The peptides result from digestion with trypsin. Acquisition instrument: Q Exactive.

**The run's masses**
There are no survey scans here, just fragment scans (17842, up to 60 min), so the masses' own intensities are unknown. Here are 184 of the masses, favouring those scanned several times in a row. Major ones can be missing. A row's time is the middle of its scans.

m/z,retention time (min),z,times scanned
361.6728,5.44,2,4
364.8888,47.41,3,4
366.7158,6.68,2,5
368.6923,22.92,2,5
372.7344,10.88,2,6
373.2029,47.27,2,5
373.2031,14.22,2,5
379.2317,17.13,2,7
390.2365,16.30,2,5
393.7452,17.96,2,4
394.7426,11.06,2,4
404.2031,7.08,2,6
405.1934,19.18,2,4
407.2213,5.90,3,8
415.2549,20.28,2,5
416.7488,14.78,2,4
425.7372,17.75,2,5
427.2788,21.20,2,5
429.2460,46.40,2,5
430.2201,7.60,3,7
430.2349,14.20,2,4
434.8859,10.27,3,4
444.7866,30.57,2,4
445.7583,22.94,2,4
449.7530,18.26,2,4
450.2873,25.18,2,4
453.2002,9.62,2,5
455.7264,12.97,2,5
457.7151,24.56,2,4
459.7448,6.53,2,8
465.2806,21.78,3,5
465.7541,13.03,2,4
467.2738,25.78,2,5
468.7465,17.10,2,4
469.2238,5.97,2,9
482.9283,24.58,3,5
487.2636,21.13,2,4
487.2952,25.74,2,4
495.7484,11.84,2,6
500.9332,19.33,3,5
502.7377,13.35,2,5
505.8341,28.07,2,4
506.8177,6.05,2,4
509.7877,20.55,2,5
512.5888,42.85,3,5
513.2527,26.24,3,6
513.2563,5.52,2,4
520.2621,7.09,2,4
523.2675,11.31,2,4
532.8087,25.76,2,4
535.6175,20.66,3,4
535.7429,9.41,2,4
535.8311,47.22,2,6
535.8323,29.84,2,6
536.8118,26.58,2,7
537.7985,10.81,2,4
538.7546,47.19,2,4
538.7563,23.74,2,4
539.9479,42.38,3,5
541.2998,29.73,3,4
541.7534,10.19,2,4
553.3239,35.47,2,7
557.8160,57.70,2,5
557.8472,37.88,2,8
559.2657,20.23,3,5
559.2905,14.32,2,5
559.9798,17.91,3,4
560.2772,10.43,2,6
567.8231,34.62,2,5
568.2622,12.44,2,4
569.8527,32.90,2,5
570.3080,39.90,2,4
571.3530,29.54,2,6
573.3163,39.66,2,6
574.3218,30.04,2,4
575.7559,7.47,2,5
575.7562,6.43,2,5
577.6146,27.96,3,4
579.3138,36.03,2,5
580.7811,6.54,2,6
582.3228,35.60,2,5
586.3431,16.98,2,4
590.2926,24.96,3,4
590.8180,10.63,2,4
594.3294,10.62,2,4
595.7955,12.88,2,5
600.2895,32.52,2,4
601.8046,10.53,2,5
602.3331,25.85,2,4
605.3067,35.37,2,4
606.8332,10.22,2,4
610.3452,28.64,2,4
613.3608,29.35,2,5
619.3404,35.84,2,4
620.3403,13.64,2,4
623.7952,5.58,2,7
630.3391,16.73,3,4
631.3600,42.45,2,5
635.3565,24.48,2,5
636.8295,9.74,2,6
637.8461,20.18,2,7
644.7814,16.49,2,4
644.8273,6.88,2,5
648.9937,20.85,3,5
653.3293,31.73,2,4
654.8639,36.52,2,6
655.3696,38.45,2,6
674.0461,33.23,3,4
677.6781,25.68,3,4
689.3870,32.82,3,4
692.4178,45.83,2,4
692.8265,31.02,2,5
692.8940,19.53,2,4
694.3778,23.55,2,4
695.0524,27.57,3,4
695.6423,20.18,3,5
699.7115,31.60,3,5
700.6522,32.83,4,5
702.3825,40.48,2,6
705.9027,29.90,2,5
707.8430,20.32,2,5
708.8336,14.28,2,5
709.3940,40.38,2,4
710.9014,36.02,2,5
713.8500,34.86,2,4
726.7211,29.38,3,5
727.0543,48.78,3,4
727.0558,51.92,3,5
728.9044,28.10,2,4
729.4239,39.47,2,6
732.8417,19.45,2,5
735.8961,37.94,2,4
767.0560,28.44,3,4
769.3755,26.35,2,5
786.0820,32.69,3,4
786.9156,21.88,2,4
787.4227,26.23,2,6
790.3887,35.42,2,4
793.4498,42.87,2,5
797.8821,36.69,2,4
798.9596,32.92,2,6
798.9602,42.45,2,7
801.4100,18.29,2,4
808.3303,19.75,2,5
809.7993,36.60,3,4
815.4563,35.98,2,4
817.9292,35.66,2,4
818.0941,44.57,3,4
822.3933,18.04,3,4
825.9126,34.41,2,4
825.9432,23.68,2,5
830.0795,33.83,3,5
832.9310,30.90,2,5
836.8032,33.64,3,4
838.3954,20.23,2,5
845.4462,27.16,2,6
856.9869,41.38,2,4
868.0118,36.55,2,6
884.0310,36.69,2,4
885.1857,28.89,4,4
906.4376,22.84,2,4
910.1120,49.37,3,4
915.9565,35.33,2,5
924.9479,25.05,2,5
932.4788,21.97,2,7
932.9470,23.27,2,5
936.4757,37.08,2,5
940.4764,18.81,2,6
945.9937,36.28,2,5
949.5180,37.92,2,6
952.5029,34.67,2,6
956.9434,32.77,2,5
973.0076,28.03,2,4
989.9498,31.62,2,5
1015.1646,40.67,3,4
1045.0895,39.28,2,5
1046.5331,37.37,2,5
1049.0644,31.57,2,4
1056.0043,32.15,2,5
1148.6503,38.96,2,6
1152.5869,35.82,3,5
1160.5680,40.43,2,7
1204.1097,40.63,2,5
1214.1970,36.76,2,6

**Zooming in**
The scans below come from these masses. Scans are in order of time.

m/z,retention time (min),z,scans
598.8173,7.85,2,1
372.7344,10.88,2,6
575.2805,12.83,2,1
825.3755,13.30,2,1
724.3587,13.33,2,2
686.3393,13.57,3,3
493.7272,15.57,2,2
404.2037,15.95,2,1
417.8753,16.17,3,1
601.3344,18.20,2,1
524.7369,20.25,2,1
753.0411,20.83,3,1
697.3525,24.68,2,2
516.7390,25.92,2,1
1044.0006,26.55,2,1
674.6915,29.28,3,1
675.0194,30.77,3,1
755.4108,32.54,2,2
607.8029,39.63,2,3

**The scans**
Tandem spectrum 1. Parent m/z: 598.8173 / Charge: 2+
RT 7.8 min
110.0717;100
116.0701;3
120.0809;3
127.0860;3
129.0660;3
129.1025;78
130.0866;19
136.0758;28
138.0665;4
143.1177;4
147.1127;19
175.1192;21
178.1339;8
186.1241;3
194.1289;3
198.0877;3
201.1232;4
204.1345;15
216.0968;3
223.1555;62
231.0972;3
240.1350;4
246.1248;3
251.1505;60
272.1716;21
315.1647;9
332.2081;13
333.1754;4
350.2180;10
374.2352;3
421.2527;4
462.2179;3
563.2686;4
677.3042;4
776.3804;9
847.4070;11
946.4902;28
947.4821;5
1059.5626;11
Marked peaks:
147.1127  y1 +K
204.1345  y2 +G
677.3042  y6
776.3804  y7 +V
847.4070  y8 +A
946.4902  y9 +V
1059.5626  y10 +L
251.1505  b2 +HL
350.2180  b3 +V
421.2527  b4 +A
129.1025  y1-H2O
130.0866  y1-NH3
186.1241  y2-H2O
332.2081  b3-H2O
223.1555  a2
231.0972  internal-TE
110.0717  immonium H
Sequence: HLVAVQTEDGK
Probability: 0.95

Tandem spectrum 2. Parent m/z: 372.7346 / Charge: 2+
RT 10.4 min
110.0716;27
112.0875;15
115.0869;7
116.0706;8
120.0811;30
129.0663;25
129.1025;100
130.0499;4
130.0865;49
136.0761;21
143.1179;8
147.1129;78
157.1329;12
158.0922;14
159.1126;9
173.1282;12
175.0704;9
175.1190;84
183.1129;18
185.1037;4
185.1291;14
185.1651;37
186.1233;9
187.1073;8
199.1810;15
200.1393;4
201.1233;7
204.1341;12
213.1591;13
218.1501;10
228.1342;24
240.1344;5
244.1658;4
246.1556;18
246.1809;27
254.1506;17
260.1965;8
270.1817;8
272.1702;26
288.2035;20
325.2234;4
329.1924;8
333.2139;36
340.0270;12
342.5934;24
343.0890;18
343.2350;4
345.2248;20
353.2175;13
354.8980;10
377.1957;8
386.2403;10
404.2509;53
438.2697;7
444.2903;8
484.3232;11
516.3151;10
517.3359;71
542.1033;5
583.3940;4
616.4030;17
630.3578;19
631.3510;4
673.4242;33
Marked peaks:
147.1129  y1 +K
260.1965  y2 +L
404.2509  y4 +GS
517.3359  y5 +L
616.4030  y6 +V
673.4242  y7 +G
129.0663  b2 +AG
228.1342  b3 +V
129.1025  y1-H2O
130.0865  y1-NH3
386.2403  y4-H2O
200.1393  a3
270.1817  internal-GVL
Sequence: AGVLGSLK
Probability: 0.90

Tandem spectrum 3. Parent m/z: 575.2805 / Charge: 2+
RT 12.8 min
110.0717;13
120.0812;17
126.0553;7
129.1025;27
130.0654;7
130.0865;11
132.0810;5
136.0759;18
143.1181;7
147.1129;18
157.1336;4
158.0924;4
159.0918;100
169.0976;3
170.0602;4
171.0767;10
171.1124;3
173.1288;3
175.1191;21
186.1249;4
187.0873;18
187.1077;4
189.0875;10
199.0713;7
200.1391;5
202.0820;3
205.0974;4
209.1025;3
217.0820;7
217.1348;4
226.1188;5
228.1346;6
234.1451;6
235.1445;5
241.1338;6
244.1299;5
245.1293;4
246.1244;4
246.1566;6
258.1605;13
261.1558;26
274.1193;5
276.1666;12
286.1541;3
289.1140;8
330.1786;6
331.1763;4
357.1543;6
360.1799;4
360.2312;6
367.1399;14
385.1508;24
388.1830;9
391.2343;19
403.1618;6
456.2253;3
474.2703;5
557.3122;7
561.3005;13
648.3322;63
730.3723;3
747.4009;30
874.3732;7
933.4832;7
Marked peaks: none made
Sequence: not identified

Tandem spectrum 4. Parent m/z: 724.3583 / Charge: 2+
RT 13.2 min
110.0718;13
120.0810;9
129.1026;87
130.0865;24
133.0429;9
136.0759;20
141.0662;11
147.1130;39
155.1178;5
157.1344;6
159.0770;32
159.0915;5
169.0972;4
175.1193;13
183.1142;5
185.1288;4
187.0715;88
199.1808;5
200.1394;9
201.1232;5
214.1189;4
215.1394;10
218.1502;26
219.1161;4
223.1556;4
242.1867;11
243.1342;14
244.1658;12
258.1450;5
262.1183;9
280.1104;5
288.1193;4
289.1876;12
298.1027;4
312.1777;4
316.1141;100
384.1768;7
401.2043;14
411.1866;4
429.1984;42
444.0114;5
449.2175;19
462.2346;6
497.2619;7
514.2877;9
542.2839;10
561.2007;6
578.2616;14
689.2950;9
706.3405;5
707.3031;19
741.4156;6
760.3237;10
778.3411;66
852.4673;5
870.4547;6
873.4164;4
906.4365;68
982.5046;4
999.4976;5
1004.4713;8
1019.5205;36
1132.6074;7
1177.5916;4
Marked peaks:
147.1130  y1 +K
218.1502  y2 +A
289.1876  y3 +A
449.2175  y4 +C(+57.02)
578.2616  y5 +E
707.3031  y6 +E
778.3411  y7 +A
906.4365  y8 +K
1019.5205  y9 +L
1132.6074  y10 +L
187.0715  b2 +GE
316.1141  b3 +E
429.1984  b4 +L
542.2839  b5 +L
741.4156  b7 +KA
870.4547  b8 +E
999.4976  b9 +E
129.1026  y1-H2O
130.0865  y1-NH3
200.1394  y2-H2O
201.1232  y2-NH3
689.2950  y6-H2O
760.3237  y7-H2O
298.1027  b3-H2O
411.1866  b4-H2O
159.0770  a2
288.1193  a3
401.2043  a4
514.2877  a5
215.1394  internal-EL-CO
242.1867  internal-LK
243.1342  internal-EL
133.0429  immonium C(cam)
Sequence: GEELLKAEEC(+57.02)AAK
Probability: 0.99

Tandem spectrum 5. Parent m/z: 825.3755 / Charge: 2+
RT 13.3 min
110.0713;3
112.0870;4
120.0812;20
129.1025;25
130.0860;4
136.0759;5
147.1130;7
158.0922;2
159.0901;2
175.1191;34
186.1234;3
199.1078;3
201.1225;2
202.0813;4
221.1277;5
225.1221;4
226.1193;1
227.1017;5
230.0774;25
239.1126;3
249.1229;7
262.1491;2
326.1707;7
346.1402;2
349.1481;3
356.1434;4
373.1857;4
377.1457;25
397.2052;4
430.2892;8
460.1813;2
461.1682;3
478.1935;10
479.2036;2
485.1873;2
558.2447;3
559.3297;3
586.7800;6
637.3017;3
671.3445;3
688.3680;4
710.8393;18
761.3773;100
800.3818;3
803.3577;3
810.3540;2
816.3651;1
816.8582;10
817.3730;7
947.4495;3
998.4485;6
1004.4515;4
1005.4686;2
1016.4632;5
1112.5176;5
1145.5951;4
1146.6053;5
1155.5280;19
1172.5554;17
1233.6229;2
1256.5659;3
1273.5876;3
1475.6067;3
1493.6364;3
Marked peaks:
175.1191  y1 +R
430.2892  y3 +VR
559.3297  y4 +E
688.3680  y5 +E
1172.5554  y9
586.7800  y9^2
637.3017  y10^2 +T
710.8393  y11^2 +F
230.0774  b2 +ND
377.1457  b3 +F
478.1935  b4 +T
158.0922  y1-NH3
671.3445  y5-NH3
1155.5280  y9-NH3
1256.5659  y10-NH3
460.1813  b4-H2O
461.1682  b4-NH3
202.0813  a2
349.1481  a3
816.3651  parent-H2O^2
816.8582  parent-NH3^2
199.1078  internal-TP
221.1277  internal-FT-CO
227.1017  internal-PE
249.1229  internal-FT
356.1434  internal-PEE
485.1873  internal-PEEE
112.0870  immonium R-NH3
120.0812  immonium F
Sequence: NDFTPEEEEEVRR
Probability: 0.99

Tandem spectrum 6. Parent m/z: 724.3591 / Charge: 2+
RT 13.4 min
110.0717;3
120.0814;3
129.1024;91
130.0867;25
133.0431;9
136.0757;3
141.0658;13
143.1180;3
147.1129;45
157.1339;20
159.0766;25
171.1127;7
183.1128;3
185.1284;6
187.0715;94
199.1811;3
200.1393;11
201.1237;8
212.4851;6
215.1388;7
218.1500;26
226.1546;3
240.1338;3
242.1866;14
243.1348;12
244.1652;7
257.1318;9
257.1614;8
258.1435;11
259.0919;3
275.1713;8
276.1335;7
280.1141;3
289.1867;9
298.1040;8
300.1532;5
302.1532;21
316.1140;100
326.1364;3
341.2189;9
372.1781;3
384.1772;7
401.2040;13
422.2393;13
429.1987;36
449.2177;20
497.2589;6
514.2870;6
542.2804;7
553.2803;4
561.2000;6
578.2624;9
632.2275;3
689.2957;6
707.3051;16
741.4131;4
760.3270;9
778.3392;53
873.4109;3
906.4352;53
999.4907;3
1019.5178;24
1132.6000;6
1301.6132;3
Same precursor as scan 4 and at about the same time. Shared peaks include scan 4's y3, y4, y5, y6, y7, y8, y9 and y10.
Marked peaks:
147.1129  y1 +K
218.1500  y2 +A
289.1867  y3 +A
449.2177  y4 +C(+57.02)
578.2624  y5 +E
707.3051  y6 +E
778.3392  y7 +A
906.4352  y8 +K
1019.5178  y9 +L
1132.6000  y10 +L
187.0715  b2 +GE
316.1140  b3 +E
429.1987  b4 +L
542.2804  b5 +L
741.4131  b7 +KA
999.4907  b9 +EE
1301.6132  b12 +C(+57.02)AA
129.1024  y1-H2O
130.0867  y1-NH3
200.1393  y2-H2O
201.1237  y2-NH3
689.2957  y6-H2O
760.3270  y7-H2O
298.1040  b3-H2O
159.0766  a2
401.2040  a4
514.2870  a5
215.1388  internal-EL-CO
242.1866  internal-LK
243.1348  internal-EL
259.0919  internal-EE
372.1781  internal-EEL
133.0431  immonium C(cam)
Sequence: GEELLKAEEC(+57.02)AAK
Probability: 0.99

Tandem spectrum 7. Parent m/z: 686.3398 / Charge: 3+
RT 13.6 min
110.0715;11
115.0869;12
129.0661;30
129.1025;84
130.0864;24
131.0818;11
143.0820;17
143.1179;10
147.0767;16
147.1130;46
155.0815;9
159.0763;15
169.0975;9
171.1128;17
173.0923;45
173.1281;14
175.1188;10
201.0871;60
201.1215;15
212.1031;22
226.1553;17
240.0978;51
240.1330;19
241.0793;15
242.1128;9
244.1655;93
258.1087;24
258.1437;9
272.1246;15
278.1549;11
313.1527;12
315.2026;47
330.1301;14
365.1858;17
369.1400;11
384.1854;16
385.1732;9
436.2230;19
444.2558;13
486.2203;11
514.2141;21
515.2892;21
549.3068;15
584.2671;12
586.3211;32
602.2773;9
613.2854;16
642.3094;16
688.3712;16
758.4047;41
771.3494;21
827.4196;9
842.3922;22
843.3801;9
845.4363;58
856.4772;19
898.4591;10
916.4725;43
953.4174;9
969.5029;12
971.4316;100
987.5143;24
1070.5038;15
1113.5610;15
Marked peaks: none made
Sequence: no peptide assigned

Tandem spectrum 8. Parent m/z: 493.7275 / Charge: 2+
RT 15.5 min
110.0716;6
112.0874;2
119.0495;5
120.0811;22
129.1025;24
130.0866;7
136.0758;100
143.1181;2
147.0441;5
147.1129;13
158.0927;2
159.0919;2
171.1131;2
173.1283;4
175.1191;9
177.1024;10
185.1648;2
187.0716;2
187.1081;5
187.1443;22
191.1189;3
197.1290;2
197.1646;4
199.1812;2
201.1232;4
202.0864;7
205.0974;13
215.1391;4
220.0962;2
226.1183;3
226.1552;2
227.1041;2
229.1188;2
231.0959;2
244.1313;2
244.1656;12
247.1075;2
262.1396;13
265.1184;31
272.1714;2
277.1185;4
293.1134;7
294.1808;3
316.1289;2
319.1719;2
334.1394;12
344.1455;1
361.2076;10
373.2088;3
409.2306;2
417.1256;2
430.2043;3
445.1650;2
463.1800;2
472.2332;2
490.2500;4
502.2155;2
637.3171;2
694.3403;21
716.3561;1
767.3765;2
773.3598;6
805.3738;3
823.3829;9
Marked peaks:
147.1129  y1 +K
262.1396  y2 +D
361.2076  y3 +V
490.2500  y4 +E
637.3171  y5 +F
694.3403  y6 +G
823.3829  y7 +E
293.1134  b2 +YE
129.1025  y1-H2O
130.0866  y1-NH3
244.1313  y2-H2O
805.3738  y7-H2O
265.1184  a2
177.1024  internal-GF-CO
187.0716  internal-EG
201.1232  internal-EV-CO
205.0974  internal-GF
229.1188  internal-EV
277.1185  internal-FE
316.1289  internal-EGF-H2O
334.1394  internal-EGF
344.1455  internal-EVD
463.1800  internal-EGFE
120.0811  immonium F
136.0758  immonium Y
Sequence: YEGFEVDK
Probability: 0.99

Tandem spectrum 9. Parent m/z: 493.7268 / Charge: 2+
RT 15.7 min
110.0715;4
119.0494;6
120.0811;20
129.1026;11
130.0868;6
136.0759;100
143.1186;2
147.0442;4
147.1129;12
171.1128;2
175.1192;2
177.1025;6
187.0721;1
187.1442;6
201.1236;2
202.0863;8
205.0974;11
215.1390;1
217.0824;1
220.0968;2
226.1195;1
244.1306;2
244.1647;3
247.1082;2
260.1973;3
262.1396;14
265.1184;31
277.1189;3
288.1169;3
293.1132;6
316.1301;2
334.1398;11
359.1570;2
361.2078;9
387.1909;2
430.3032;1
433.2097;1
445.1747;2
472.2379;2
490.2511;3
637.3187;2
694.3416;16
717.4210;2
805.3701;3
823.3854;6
The same precursor as scan 8 and at about the same time. Shared peaks include scan 8's b2, y1, y2, y3, y4, y5, y6 and y7.
Marked peaks:
147.1129  y1 +K
262.1396  y2 +D
361.2078  y3 +V
490.2511  y4 +E
637.3187  y5 +F
694.3416  y6 +G
823.3854  y7 +E
293.1132  b2 +YE
129.1026  y1-H2O
130.0868  y1-NH3
244.1306  y2-H2O
472.2379  y4-H2O
805.3701  y7-H2O
265.1184  a2
177.1025  internal-GF-CO
187.0721  internal-EG
205.0974  internal-GF
277.1189  internal-FE
316.1301  internal-EGF-H2O
334.1398  internal-EGF
433.2097  internal-GFEV
120.0811  immonium F
136.0759  immonium Y
Sequence: YEGFEVDK
Probability: 0.99

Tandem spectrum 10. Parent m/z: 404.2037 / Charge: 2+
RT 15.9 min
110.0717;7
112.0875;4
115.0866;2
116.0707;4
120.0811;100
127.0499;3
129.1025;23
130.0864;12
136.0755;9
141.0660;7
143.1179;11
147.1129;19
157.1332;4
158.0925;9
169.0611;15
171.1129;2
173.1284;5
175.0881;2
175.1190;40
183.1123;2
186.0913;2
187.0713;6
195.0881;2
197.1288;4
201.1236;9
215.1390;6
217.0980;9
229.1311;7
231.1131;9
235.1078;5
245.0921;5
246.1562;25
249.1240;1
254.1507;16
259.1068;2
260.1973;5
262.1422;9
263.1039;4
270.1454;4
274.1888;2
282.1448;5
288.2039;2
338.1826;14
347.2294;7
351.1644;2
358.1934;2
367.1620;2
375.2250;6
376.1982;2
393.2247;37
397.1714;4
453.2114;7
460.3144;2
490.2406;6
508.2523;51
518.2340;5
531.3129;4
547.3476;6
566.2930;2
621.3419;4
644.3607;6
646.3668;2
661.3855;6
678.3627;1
Marked peaks:
175.1190  y1 +R
246.1562  y2 +A
393.2247  y3 +F
508.2523  y4 +D
621.3419  y5 +I
678.3627  y6 +G
187.0713  b2 +EG
158.0925  y1-NH3
229.1311  y2-NH3
376.1982  y3-NH3
490.2406  y4-H2O
169.0611  b2-H2O
282.1448  b3-H2O
397.1714  b4-H2O
143.1179  internal-GI-CO
171.1129  internal-GI
235.1078  internal-DF-CO
263.1039  internal-DF
112.0875  immonium R-NH3
120.0811  immonium F
Sequence: EGIDFAR
Probability: 0.99

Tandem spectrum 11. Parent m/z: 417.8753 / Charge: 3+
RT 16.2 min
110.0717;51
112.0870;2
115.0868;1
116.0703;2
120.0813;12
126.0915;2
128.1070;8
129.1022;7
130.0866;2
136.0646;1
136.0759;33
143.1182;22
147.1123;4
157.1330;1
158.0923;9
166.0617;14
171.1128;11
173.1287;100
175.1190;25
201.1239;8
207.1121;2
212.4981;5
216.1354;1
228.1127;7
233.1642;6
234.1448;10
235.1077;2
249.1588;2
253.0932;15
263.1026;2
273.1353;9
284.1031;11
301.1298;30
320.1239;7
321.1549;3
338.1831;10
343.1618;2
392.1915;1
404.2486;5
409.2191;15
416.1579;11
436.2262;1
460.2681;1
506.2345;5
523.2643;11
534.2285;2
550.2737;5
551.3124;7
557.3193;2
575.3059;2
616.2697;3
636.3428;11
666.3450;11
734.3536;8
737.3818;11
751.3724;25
Marked peaks:
175.1190  y1 +R
338.1831  y2 +Y
409.2191  y3 +A
523.2643  y4 +N
636.3428  y5 +L
751.3724  y6 +D
201.1239  b2 +SL
616.2697  b5 +YHD
158.0923  y1-NH3
321.1549  y2-NH3
392.1915  y3-NH3
506.2345  y4-NH3
734.3536  y6-NH3
173.1287  a2
207.1121  internal-AY-CO
235.1077  internal-AY
253.0932  internal-HD
273.1353  internal-YH-CO
301.1298  internal-YH
343.1618  internal-DLN
416.1579  internal-YHD
110.0717  immonium H
112.0870  immonium R-NH3
136.0759  immonium Y
Sequence: SLYHDLNAYR
Probability: 0.99

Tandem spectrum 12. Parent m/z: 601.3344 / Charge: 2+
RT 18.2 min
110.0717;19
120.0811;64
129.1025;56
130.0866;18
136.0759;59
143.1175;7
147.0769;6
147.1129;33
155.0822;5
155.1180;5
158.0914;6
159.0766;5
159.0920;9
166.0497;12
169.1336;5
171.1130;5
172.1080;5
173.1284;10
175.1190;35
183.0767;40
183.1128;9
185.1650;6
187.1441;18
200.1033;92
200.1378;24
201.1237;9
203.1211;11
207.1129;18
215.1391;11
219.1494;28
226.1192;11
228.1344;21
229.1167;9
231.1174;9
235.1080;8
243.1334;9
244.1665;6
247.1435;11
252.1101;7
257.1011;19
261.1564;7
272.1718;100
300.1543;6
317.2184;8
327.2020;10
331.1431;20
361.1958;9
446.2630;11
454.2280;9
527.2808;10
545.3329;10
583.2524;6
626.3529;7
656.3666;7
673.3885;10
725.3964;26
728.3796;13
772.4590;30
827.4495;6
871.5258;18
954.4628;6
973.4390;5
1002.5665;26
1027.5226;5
Marked peaks:
147.1129  y1 +K
317.2184  y3 +AV
446.2630  y4 +E
545.3329  y5 +V
673.3885  y6 +Q
772.4590  y7 +V
871.5258  y8 +V
1002.5665  y9 +M
200.1033  b2 +AQ
331.1431  b3 +M
129.1025  y1-H2O
130.0866  y1-NH3
656.3666  y6-NH3
183.0767  b2-NH3
172.1080  a2
300.1543  internal-VEA
327.2020  internal-VVQ
Sequence: AQMVVQVEAVK
Probability: 0.99

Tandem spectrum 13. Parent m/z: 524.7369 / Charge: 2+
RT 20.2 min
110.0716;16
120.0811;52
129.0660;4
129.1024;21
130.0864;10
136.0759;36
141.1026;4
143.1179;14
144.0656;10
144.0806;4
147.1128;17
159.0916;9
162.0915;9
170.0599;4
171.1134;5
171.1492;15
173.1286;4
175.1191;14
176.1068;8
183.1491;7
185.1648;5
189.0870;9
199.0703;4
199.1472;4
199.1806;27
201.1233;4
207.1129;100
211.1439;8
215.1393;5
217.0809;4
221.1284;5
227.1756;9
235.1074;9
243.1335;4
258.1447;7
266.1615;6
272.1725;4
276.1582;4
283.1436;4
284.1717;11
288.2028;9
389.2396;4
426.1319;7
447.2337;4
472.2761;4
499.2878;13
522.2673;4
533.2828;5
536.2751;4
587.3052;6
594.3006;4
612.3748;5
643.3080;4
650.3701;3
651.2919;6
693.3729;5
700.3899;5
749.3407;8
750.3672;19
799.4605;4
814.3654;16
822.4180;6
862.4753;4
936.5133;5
Marked peaks:
147.1128  y1 +K
276.1582  y2 +E
389.2396  y3 +L
536.2751  y4 +M(+15.99)
814.3654  y6 +YD
235.1074  b2 +SF
129.1024  y1-H2O
130.0864  y1-NH3
258.1447  y2-H2O
472.2761  y4-CH4SO
587.3052  y5-CH4SO
750.3672  y6-CH4SO
207.1129  a2
215.1393  internal-LE-CO
243.1335  internal-LE
426.1319  internal-YDM(+15.99)
120.0811  immonium F
136.0759  immonium Y
Sequence: SFYDM(+15.99)LEK
Probability: 0.99

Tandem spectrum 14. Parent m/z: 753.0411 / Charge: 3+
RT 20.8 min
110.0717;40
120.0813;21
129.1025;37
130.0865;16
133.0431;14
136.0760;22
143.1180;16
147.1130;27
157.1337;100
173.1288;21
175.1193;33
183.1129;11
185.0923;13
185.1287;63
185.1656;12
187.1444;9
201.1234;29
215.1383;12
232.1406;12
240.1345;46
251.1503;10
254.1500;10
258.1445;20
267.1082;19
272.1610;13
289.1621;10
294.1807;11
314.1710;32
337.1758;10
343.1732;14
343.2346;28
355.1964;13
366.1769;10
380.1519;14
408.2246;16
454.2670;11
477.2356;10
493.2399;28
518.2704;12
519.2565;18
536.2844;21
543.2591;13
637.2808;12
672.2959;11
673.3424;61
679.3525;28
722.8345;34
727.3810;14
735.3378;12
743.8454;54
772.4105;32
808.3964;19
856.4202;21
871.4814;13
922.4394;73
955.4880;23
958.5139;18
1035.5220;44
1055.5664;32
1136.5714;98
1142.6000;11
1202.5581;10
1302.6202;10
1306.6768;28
Marked peaks:
147.1130  y1 +K
294.1807  y2 +F
408.2246  y3 +N
536.2844  y4 +Q
673.3424  y5 +H
337.1758  y5^2
772.4105  y6 +V
871.4814  y7 +V
958.5139  y8 +S
1055.5664  y9 +P
1142.6000  y10 +S
1302.6202  y11 +C(+57.02)
185.1287  b2 +AL
314.1710  b3 +E
477.2356  b4 +Y
727.3810  b6 +LH
856.4202  b7 +E
955.4880  b8 +V
1202.5581  b10 +C(+57.02)S
129.1025  y1-H2O
130.0865  y1-NH3
518.2704  y4-H2O
519.2565  y4-NH3
157.1337  a2
185.0923  internal-SP
251.1503  internal-LH
267.1082  internal-HE
366.1769  internal-HEV
543.2591  internal-EYLH
110.0717  immonium H
120.0813  immonium F
133.0431  immonium C(cam)
136.0760  immonium Y
Sequence: ALEYLHEVC(+57.02)SPSVVHQNFK
Probability: 0.99

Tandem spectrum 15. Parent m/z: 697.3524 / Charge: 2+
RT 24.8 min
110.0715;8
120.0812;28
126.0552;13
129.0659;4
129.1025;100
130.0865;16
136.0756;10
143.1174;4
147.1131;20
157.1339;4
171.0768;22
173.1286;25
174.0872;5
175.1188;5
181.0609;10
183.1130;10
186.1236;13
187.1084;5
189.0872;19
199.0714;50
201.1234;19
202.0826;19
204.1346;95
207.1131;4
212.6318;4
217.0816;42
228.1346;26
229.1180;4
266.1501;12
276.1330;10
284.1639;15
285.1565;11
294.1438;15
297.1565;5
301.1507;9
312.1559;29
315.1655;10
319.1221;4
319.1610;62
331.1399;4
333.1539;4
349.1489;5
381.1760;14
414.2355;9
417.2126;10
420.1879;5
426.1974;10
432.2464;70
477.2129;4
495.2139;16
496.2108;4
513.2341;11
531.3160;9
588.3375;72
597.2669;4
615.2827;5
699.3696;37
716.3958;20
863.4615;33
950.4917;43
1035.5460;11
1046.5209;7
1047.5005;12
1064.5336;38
Marked peaks: none made
Sequence: no reliable match

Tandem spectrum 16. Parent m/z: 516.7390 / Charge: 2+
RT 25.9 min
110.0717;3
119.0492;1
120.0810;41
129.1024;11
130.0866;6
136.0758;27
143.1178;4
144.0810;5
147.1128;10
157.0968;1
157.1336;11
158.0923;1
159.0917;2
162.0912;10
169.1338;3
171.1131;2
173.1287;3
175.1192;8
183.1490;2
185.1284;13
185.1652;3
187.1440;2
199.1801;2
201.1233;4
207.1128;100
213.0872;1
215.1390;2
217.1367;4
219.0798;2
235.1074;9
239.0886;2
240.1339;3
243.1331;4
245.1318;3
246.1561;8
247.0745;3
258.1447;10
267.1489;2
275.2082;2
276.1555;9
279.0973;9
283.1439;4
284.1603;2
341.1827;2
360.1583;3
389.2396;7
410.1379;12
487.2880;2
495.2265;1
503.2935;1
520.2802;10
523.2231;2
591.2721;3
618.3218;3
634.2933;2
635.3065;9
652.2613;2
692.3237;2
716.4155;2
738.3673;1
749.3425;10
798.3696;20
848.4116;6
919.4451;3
Relative to scan 13, this peptide measures about 16.00 Da lighter. Recurring here: scan 13's b2, y1, y2 and y3. Shifted by that mass: scan 13's y4 to 520.2802, y6 to 798.3696.
Marked peaks:
147.1128  y1 +K
276.1555  y2 +E
389.2396  y3 +L
520.2802  y4 +M
635.3065  y5 +D
798.3696  y6 +Y
235.1074  b2 +SF
129.1024  y1-H2O
130.0866  y1-NH3
258.1447  y2-H2O
207.1128  a2
215.1390  internal-LE-CO
217.1367  internal-ML-CO
219.0798  internal-DM-CO
243.1331  internal-LE
245.1318  internal-ML
247.0745  internal-DM
279.0973  internal-YD
360.1583  internal-DML
410.1379  internal-YDM
523.2231  internal-YDML
120.0810  immonium F
136.0758  immonium Y
Sequence: SFYDMLEK
Probability: 0.99

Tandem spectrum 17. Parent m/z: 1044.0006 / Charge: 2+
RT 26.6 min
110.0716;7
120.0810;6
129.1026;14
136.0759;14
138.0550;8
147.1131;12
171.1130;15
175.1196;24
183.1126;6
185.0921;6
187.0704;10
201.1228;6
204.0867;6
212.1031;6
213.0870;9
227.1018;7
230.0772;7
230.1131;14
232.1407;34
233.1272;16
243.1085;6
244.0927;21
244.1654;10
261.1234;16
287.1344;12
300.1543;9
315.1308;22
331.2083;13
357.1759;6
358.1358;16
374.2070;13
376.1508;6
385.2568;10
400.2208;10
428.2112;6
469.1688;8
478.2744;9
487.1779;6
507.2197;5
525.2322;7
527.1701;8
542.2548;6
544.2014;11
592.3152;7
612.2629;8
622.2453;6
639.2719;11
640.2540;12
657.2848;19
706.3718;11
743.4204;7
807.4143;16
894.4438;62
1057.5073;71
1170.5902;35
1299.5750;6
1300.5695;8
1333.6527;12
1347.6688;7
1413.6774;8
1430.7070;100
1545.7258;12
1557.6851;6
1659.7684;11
Marked peaks:
175.1196  y1 +R
232.1407  y2 +G
331.2083  y3 +V
478.2744  y4 +F
592.3152  y5 +N
706.3718  y6 +N
807.4143  y7 +T
894.4438  y8 +S
1057.5073  y9 +Y
1170.5902  y10 +L
1333.6527  y11 +Y
1430.7070  y12 +P
1545.7258  y13 +D
1659.7684  y14 +N
300.1543  b3 +VGE(+14.02)
357.1759  b4 +G
428.2112  b5 +A
542.2548  b6 +N
657.2848  b7 +D
1413.6774  y12-NH3
525.2322  b6-NH3
639.2719  b7-H2O
640.2540  b7-NH3
129.1026  a2
400.2208  a5
185.0921  internal-DP-CO
213.0870  internal-DP
230.0772  internal-ND
233.1272  internal-PY-CO
243.1085  internal-GAN
261.1234  internal-PY
358.1358  internal-GAND
374.2070  internal-PYL
376.1508  internal-DPY
120.0810  immonium F
136.0759  immonium Y
Sequence: VGE(+14.02)GANDPYLYSTNNFVGR
Probability: 0.60
Other contenders: something else (0.40)

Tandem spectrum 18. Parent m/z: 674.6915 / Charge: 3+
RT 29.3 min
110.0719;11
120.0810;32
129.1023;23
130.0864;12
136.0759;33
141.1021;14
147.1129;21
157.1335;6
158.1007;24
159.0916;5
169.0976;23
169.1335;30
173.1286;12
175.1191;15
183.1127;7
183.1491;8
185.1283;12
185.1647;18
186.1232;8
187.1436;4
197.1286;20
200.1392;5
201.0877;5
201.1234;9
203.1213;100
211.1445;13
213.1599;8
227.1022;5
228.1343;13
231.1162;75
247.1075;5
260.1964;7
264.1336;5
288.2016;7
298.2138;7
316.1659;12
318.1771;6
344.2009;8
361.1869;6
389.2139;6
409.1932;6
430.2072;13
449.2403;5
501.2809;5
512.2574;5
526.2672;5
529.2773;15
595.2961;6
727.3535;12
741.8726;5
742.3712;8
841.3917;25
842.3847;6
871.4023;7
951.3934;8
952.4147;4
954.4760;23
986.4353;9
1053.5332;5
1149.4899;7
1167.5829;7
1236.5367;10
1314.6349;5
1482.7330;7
Marked peaks:
147.1129  y1 +K
318.1771  y3 +GN
389.2139  y4 +A
526.2672  y5 +H
727.3535  y8 +GGS
841.3917  y9 +N
954.4760  y10 +I
1053.5332  y11 +V
1167.5829  y12 +N
1314.6349  y13 +F
1482.7330  y15 +PA
741.8726  y15^2
231.1162  b2 +MV
344.2009  b3 +L
129.1023  y1-H2O
130.0864  y1-NH3
595.2961  y6-H2O
203.1213  a2
141.1021  internal-PA-CO
169.0976  internal-PA
169.1335  internal-PV-CO
183.1491  internal-LP-CO
185.1647  internal-VL-CO
197.1286  internal-PV
200.1392  internal-IN-CO
211.1445  internal-LP
213.1599  internal-VL
228.1343  internal-IN
316.1659  internal-PAF
361.1869  internal-FNV
430.2072  internal-PAFN
529.2773  internal-PAFNV
110.0719  immonium H
120.0810  immonium F
742.3712  y15^2 iso1
Sequence: MVLPVPAFNVINGGSHAGNK
Probability: 0.99

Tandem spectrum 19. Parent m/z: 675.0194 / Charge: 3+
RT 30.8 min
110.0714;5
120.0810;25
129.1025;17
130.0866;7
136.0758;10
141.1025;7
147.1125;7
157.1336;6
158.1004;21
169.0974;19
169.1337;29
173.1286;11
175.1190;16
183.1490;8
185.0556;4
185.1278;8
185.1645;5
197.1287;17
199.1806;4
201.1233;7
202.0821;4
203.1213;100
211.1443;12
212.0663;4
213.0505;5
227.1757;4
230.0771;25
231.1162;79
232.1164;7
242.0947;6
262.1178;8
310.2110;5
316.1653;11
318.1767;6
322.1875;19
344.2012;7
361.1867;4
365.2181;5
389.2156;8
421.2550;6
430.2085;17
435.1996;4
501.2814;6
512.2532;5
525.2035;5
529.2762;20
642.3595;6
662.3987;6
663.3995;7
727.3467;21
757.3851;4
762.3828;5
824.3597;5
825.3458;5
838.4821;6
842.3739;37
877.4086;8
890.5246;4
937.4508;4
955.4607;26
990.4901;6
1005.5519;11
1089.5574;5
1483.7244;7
Against scan 18, this peptide measures about 0.98 Da heavier. Shared peaks include that scan's b2, b3, y1, y3, y4 and y8. Shifted by that mass: scan 18's y9 to 842.3739, y10 to 955.4607, y15 to 1483.7244.
Marked peaks:
147.1125  y1 +K
318.1767  y3 +GN
389.2156  y4 +A
727.3467  y8
842.3739  y9 +N(+0.98)
955.4607  y10 +I
1483.7244  y15
231.1162  b2 +MV
344.2012  b3 +L
129.1025  y1-H2O
130.0866  y1-NH3
824.3597  y9-H2O
825.3458  y9-NH3
937.4508  y10-H2O
203.1213  a2
141.1025  internal-PA-CO
169.0974  internal-PA
169.1337  internal-PV-CO
183.1490  internal-LP-CO
197.1287  internal-PV
202.0821  internal-GGS
211.1443  internal-LP
230.0771  internal-N(+0.98)GG
262.1178  internal-FN
310.2110  internal-VLP
316.1653  internal-PAF
361.1867  internal-FNV
365.2181  internal-PVPA
430.2085  internal-PAFN
529.2762  internal-PAFNV
642.3595  internal-PAFNVI
110.0714  immonium H
120.0810  immonium F
Sequence: MVLPVPAFNVIN(+0.98)GGSHAGNK
Probability: 0.90

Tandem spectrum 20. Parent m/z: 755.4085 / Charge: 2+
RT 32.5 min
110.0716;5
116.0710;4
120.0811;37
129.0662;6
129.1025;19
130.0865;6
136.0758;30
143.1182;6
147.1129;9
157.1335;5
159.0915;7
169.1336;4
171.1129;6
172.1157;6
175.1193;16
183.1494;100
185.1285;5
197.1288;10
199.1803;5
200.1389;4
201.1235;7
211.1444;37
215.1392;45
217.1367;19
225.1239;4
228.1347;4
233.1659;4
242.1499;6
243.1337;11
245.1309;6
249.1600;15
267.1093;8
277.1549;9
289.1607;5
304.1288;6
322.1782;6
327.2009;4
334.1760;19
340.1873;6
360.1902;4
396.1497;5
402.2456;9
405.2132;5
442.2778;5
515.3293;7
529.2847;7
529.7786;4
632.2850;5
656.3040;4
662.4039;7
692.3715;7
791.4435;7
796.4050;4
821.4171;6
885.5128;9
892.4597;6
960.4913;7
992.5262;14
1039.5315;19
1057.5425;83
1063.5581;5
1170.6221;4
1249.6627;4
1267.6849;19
Marked peaks:
147.1129  y1 +K
796.4050  y6
992.5262  y8 +PV
1063.5581  y9 +A
277.1549  b2 +LY
334.1760  b3 +G
129.1025  y1-H2O
130.0865  y1-NH3
249.1600  a2
120.0811  immonium F
136.0758  immonium Y
Sequence: LYGLAPVC(+57.02)QFLTK
Probability: 0.98

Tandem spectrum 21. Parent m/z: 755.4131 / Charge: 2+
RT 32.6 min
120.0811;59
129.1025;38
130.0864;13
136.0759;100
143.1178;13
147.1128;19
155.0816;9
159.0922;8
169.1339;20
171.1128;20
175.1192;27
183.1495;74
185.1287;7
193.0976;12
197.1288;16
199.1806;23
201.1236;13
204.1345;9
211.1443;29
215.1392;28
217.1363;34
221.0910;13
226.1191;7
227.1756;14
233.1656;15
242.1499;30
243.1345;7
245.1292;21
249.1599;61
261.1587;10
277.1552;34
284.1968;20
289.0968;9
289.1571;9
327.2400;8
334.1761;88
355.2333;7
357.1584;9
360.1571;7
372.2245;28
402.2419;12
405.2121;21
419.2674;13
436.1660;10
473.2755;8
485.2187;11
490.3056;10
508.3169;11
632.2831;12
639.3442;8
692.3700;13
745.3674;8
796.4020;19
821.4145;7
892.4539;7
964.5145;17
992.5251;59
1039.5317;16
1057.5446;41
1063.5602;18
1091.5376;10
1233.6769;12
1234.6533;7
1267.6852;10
The same precursor as scan 20 and at about the same time. The peaks in common include scan 20's b2, b3, y1, y6, y8 and y9.
Marked peaks:
147.1128  y1 +K
508.3169  y4 +FLT
796.4020  y6 +C(+57.02)Q
992.5251  y8 +PV
1063.5602  y9 +A
1233.6769  y11 +GL
277.1552  b2 +LY
334.1761  b3 +G
129.1025  y1-H2O
130.0864  y1-NH3
490.3056  y4-H2O
249.1599  a2
242.1499  internal-GLA
357.1584  internal-PVC(+57.02)
405.2121  internal-YGLA
436.1660  internal-C(+57.02)QF
485.2187  internal-PVC(+57.02)Q
632.2831  internal-PVC(+57.02)QF
745.3674  internal-PVC(+57.02)QFL
120.0811  immonium F
136.0759  immonium Y
Sequence: LYGLAPVC(+57.02)QFLTK
Probability: 0.99

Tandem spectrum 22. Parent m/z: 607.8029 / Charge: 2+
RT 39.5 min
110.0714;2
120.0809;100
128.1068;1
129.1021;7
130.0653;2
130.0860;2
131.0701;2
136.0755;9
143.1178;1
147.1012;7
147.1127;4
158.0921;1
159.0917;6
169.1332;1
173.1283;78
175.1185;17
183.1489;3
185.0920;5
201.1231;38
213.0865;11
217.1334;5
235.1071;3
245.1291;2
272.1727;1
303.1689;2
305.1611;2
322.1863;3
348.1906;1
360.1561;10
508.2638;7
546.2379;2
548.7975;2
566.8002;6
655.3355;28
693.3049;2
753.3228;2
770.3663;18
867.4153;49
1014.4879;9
Marked peaks:
175.1185  y1 +R
322.1863  y2 +F
508.2638  y3 +W
655.3355  y4 +F
770.3663  y5 +D
867.4153  y6 +P
1014.4879  y7 +F
201.1231  b2 +SL
348.1906  b3 +F
158.0921  y1-NH3
305.1611  y2-NH3
173.1283  a2
185.0920  internal-PD-CO
213.0865  internal-PD
217.1334  internal-FP-CO
245.1291  internal-FP
360.1561  internal-FPD
546.2379  internal-PDFW
693.3049  internal-PDFWF
120.0809  immonium F
159.0917  immonium W
Sequence: SLFPDFWFR
Probability: 0.99

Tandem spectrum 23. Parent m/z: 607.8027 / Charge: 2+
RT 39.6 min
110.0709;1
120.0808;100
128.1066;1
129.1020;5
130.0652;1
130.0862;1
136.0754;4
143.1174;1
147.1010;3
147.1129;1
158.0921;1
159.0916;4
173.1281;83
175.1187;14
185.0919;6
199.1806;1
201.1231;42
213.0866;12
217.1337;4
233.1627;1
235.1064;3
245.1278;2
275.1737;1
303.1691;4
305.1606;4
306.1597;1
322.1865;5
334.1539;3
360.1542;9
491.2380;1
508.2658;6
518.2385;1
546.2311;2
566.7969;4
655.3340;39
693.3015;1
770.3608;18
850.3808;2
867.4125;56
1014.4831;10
The same precursor as scan 22 and at about the same time. Recurring here: scan 22's b2, y1, y2, y3, y4, y5, y6 and y7.
Marked peaks:
175.1187  y1 +R
322.1865  y2 +F
508.2658  y3 +W
655.3340  y4 +F
770.3608  y5 +D
867.4125  y6 +P
1014.4831  y7 +F
201.1231  b2 +SL
158.0921  y1-NH3
305.1606  y2-NH3
491.2380  y3-NH3
850.3808  y6-NH3
173.1281  a2
185.0919  internal-PD-CO
213.0866  internal-PD
217.1337  internal-FP-CO
245.1278  internal-FP
306.1597  internal-FW-CO
334.1539  internal-FW
360.1542  internal-FPD
546.2311  internal-PDFW
693.3015  internal-PDFWF
120.0808  immonium F
159.0916  immonium W
Sequence: SLFPDFWFR
Probability: 0.99

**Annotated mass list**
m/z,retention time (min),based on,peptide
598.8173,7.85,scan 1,HLVAVQTEDGK
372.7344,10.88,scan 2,AGVLGSLK
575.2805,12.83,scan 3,unknown
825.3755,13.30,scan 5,NDFTPEEEEEVRR
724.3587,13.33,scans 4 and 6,GEELLKAEEC(+57.02)AAK
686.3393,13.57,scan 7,unknown
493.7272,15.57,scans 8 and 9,YEGFEVDK
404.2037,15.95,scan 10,EGIDFAR
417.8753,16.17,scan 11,SLYHDLNAYR
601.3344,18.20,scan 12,AQMVVQVEAVK
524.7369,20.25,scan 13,SFYDM(+15.99)LEK
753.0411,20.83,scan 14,ALEYLHEVC(+57.02)SPSVVHQNFK
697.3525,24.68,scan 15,unknown
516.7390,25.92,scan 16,SFYDMLEK
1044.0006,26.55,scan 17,VGE(+14.02)GANDPYLYSTNNFVGR (uncertain)
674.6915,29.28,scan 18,MVLPVPAFNVINGGSHAGNK
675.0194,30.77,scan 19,MVLPVPAFNVIN(+0.98)GGSHAGNK
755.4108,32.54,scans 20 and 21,LYGLAPVC(+57.02)QFLTK
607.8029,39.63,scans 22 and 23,SLFPDFWFR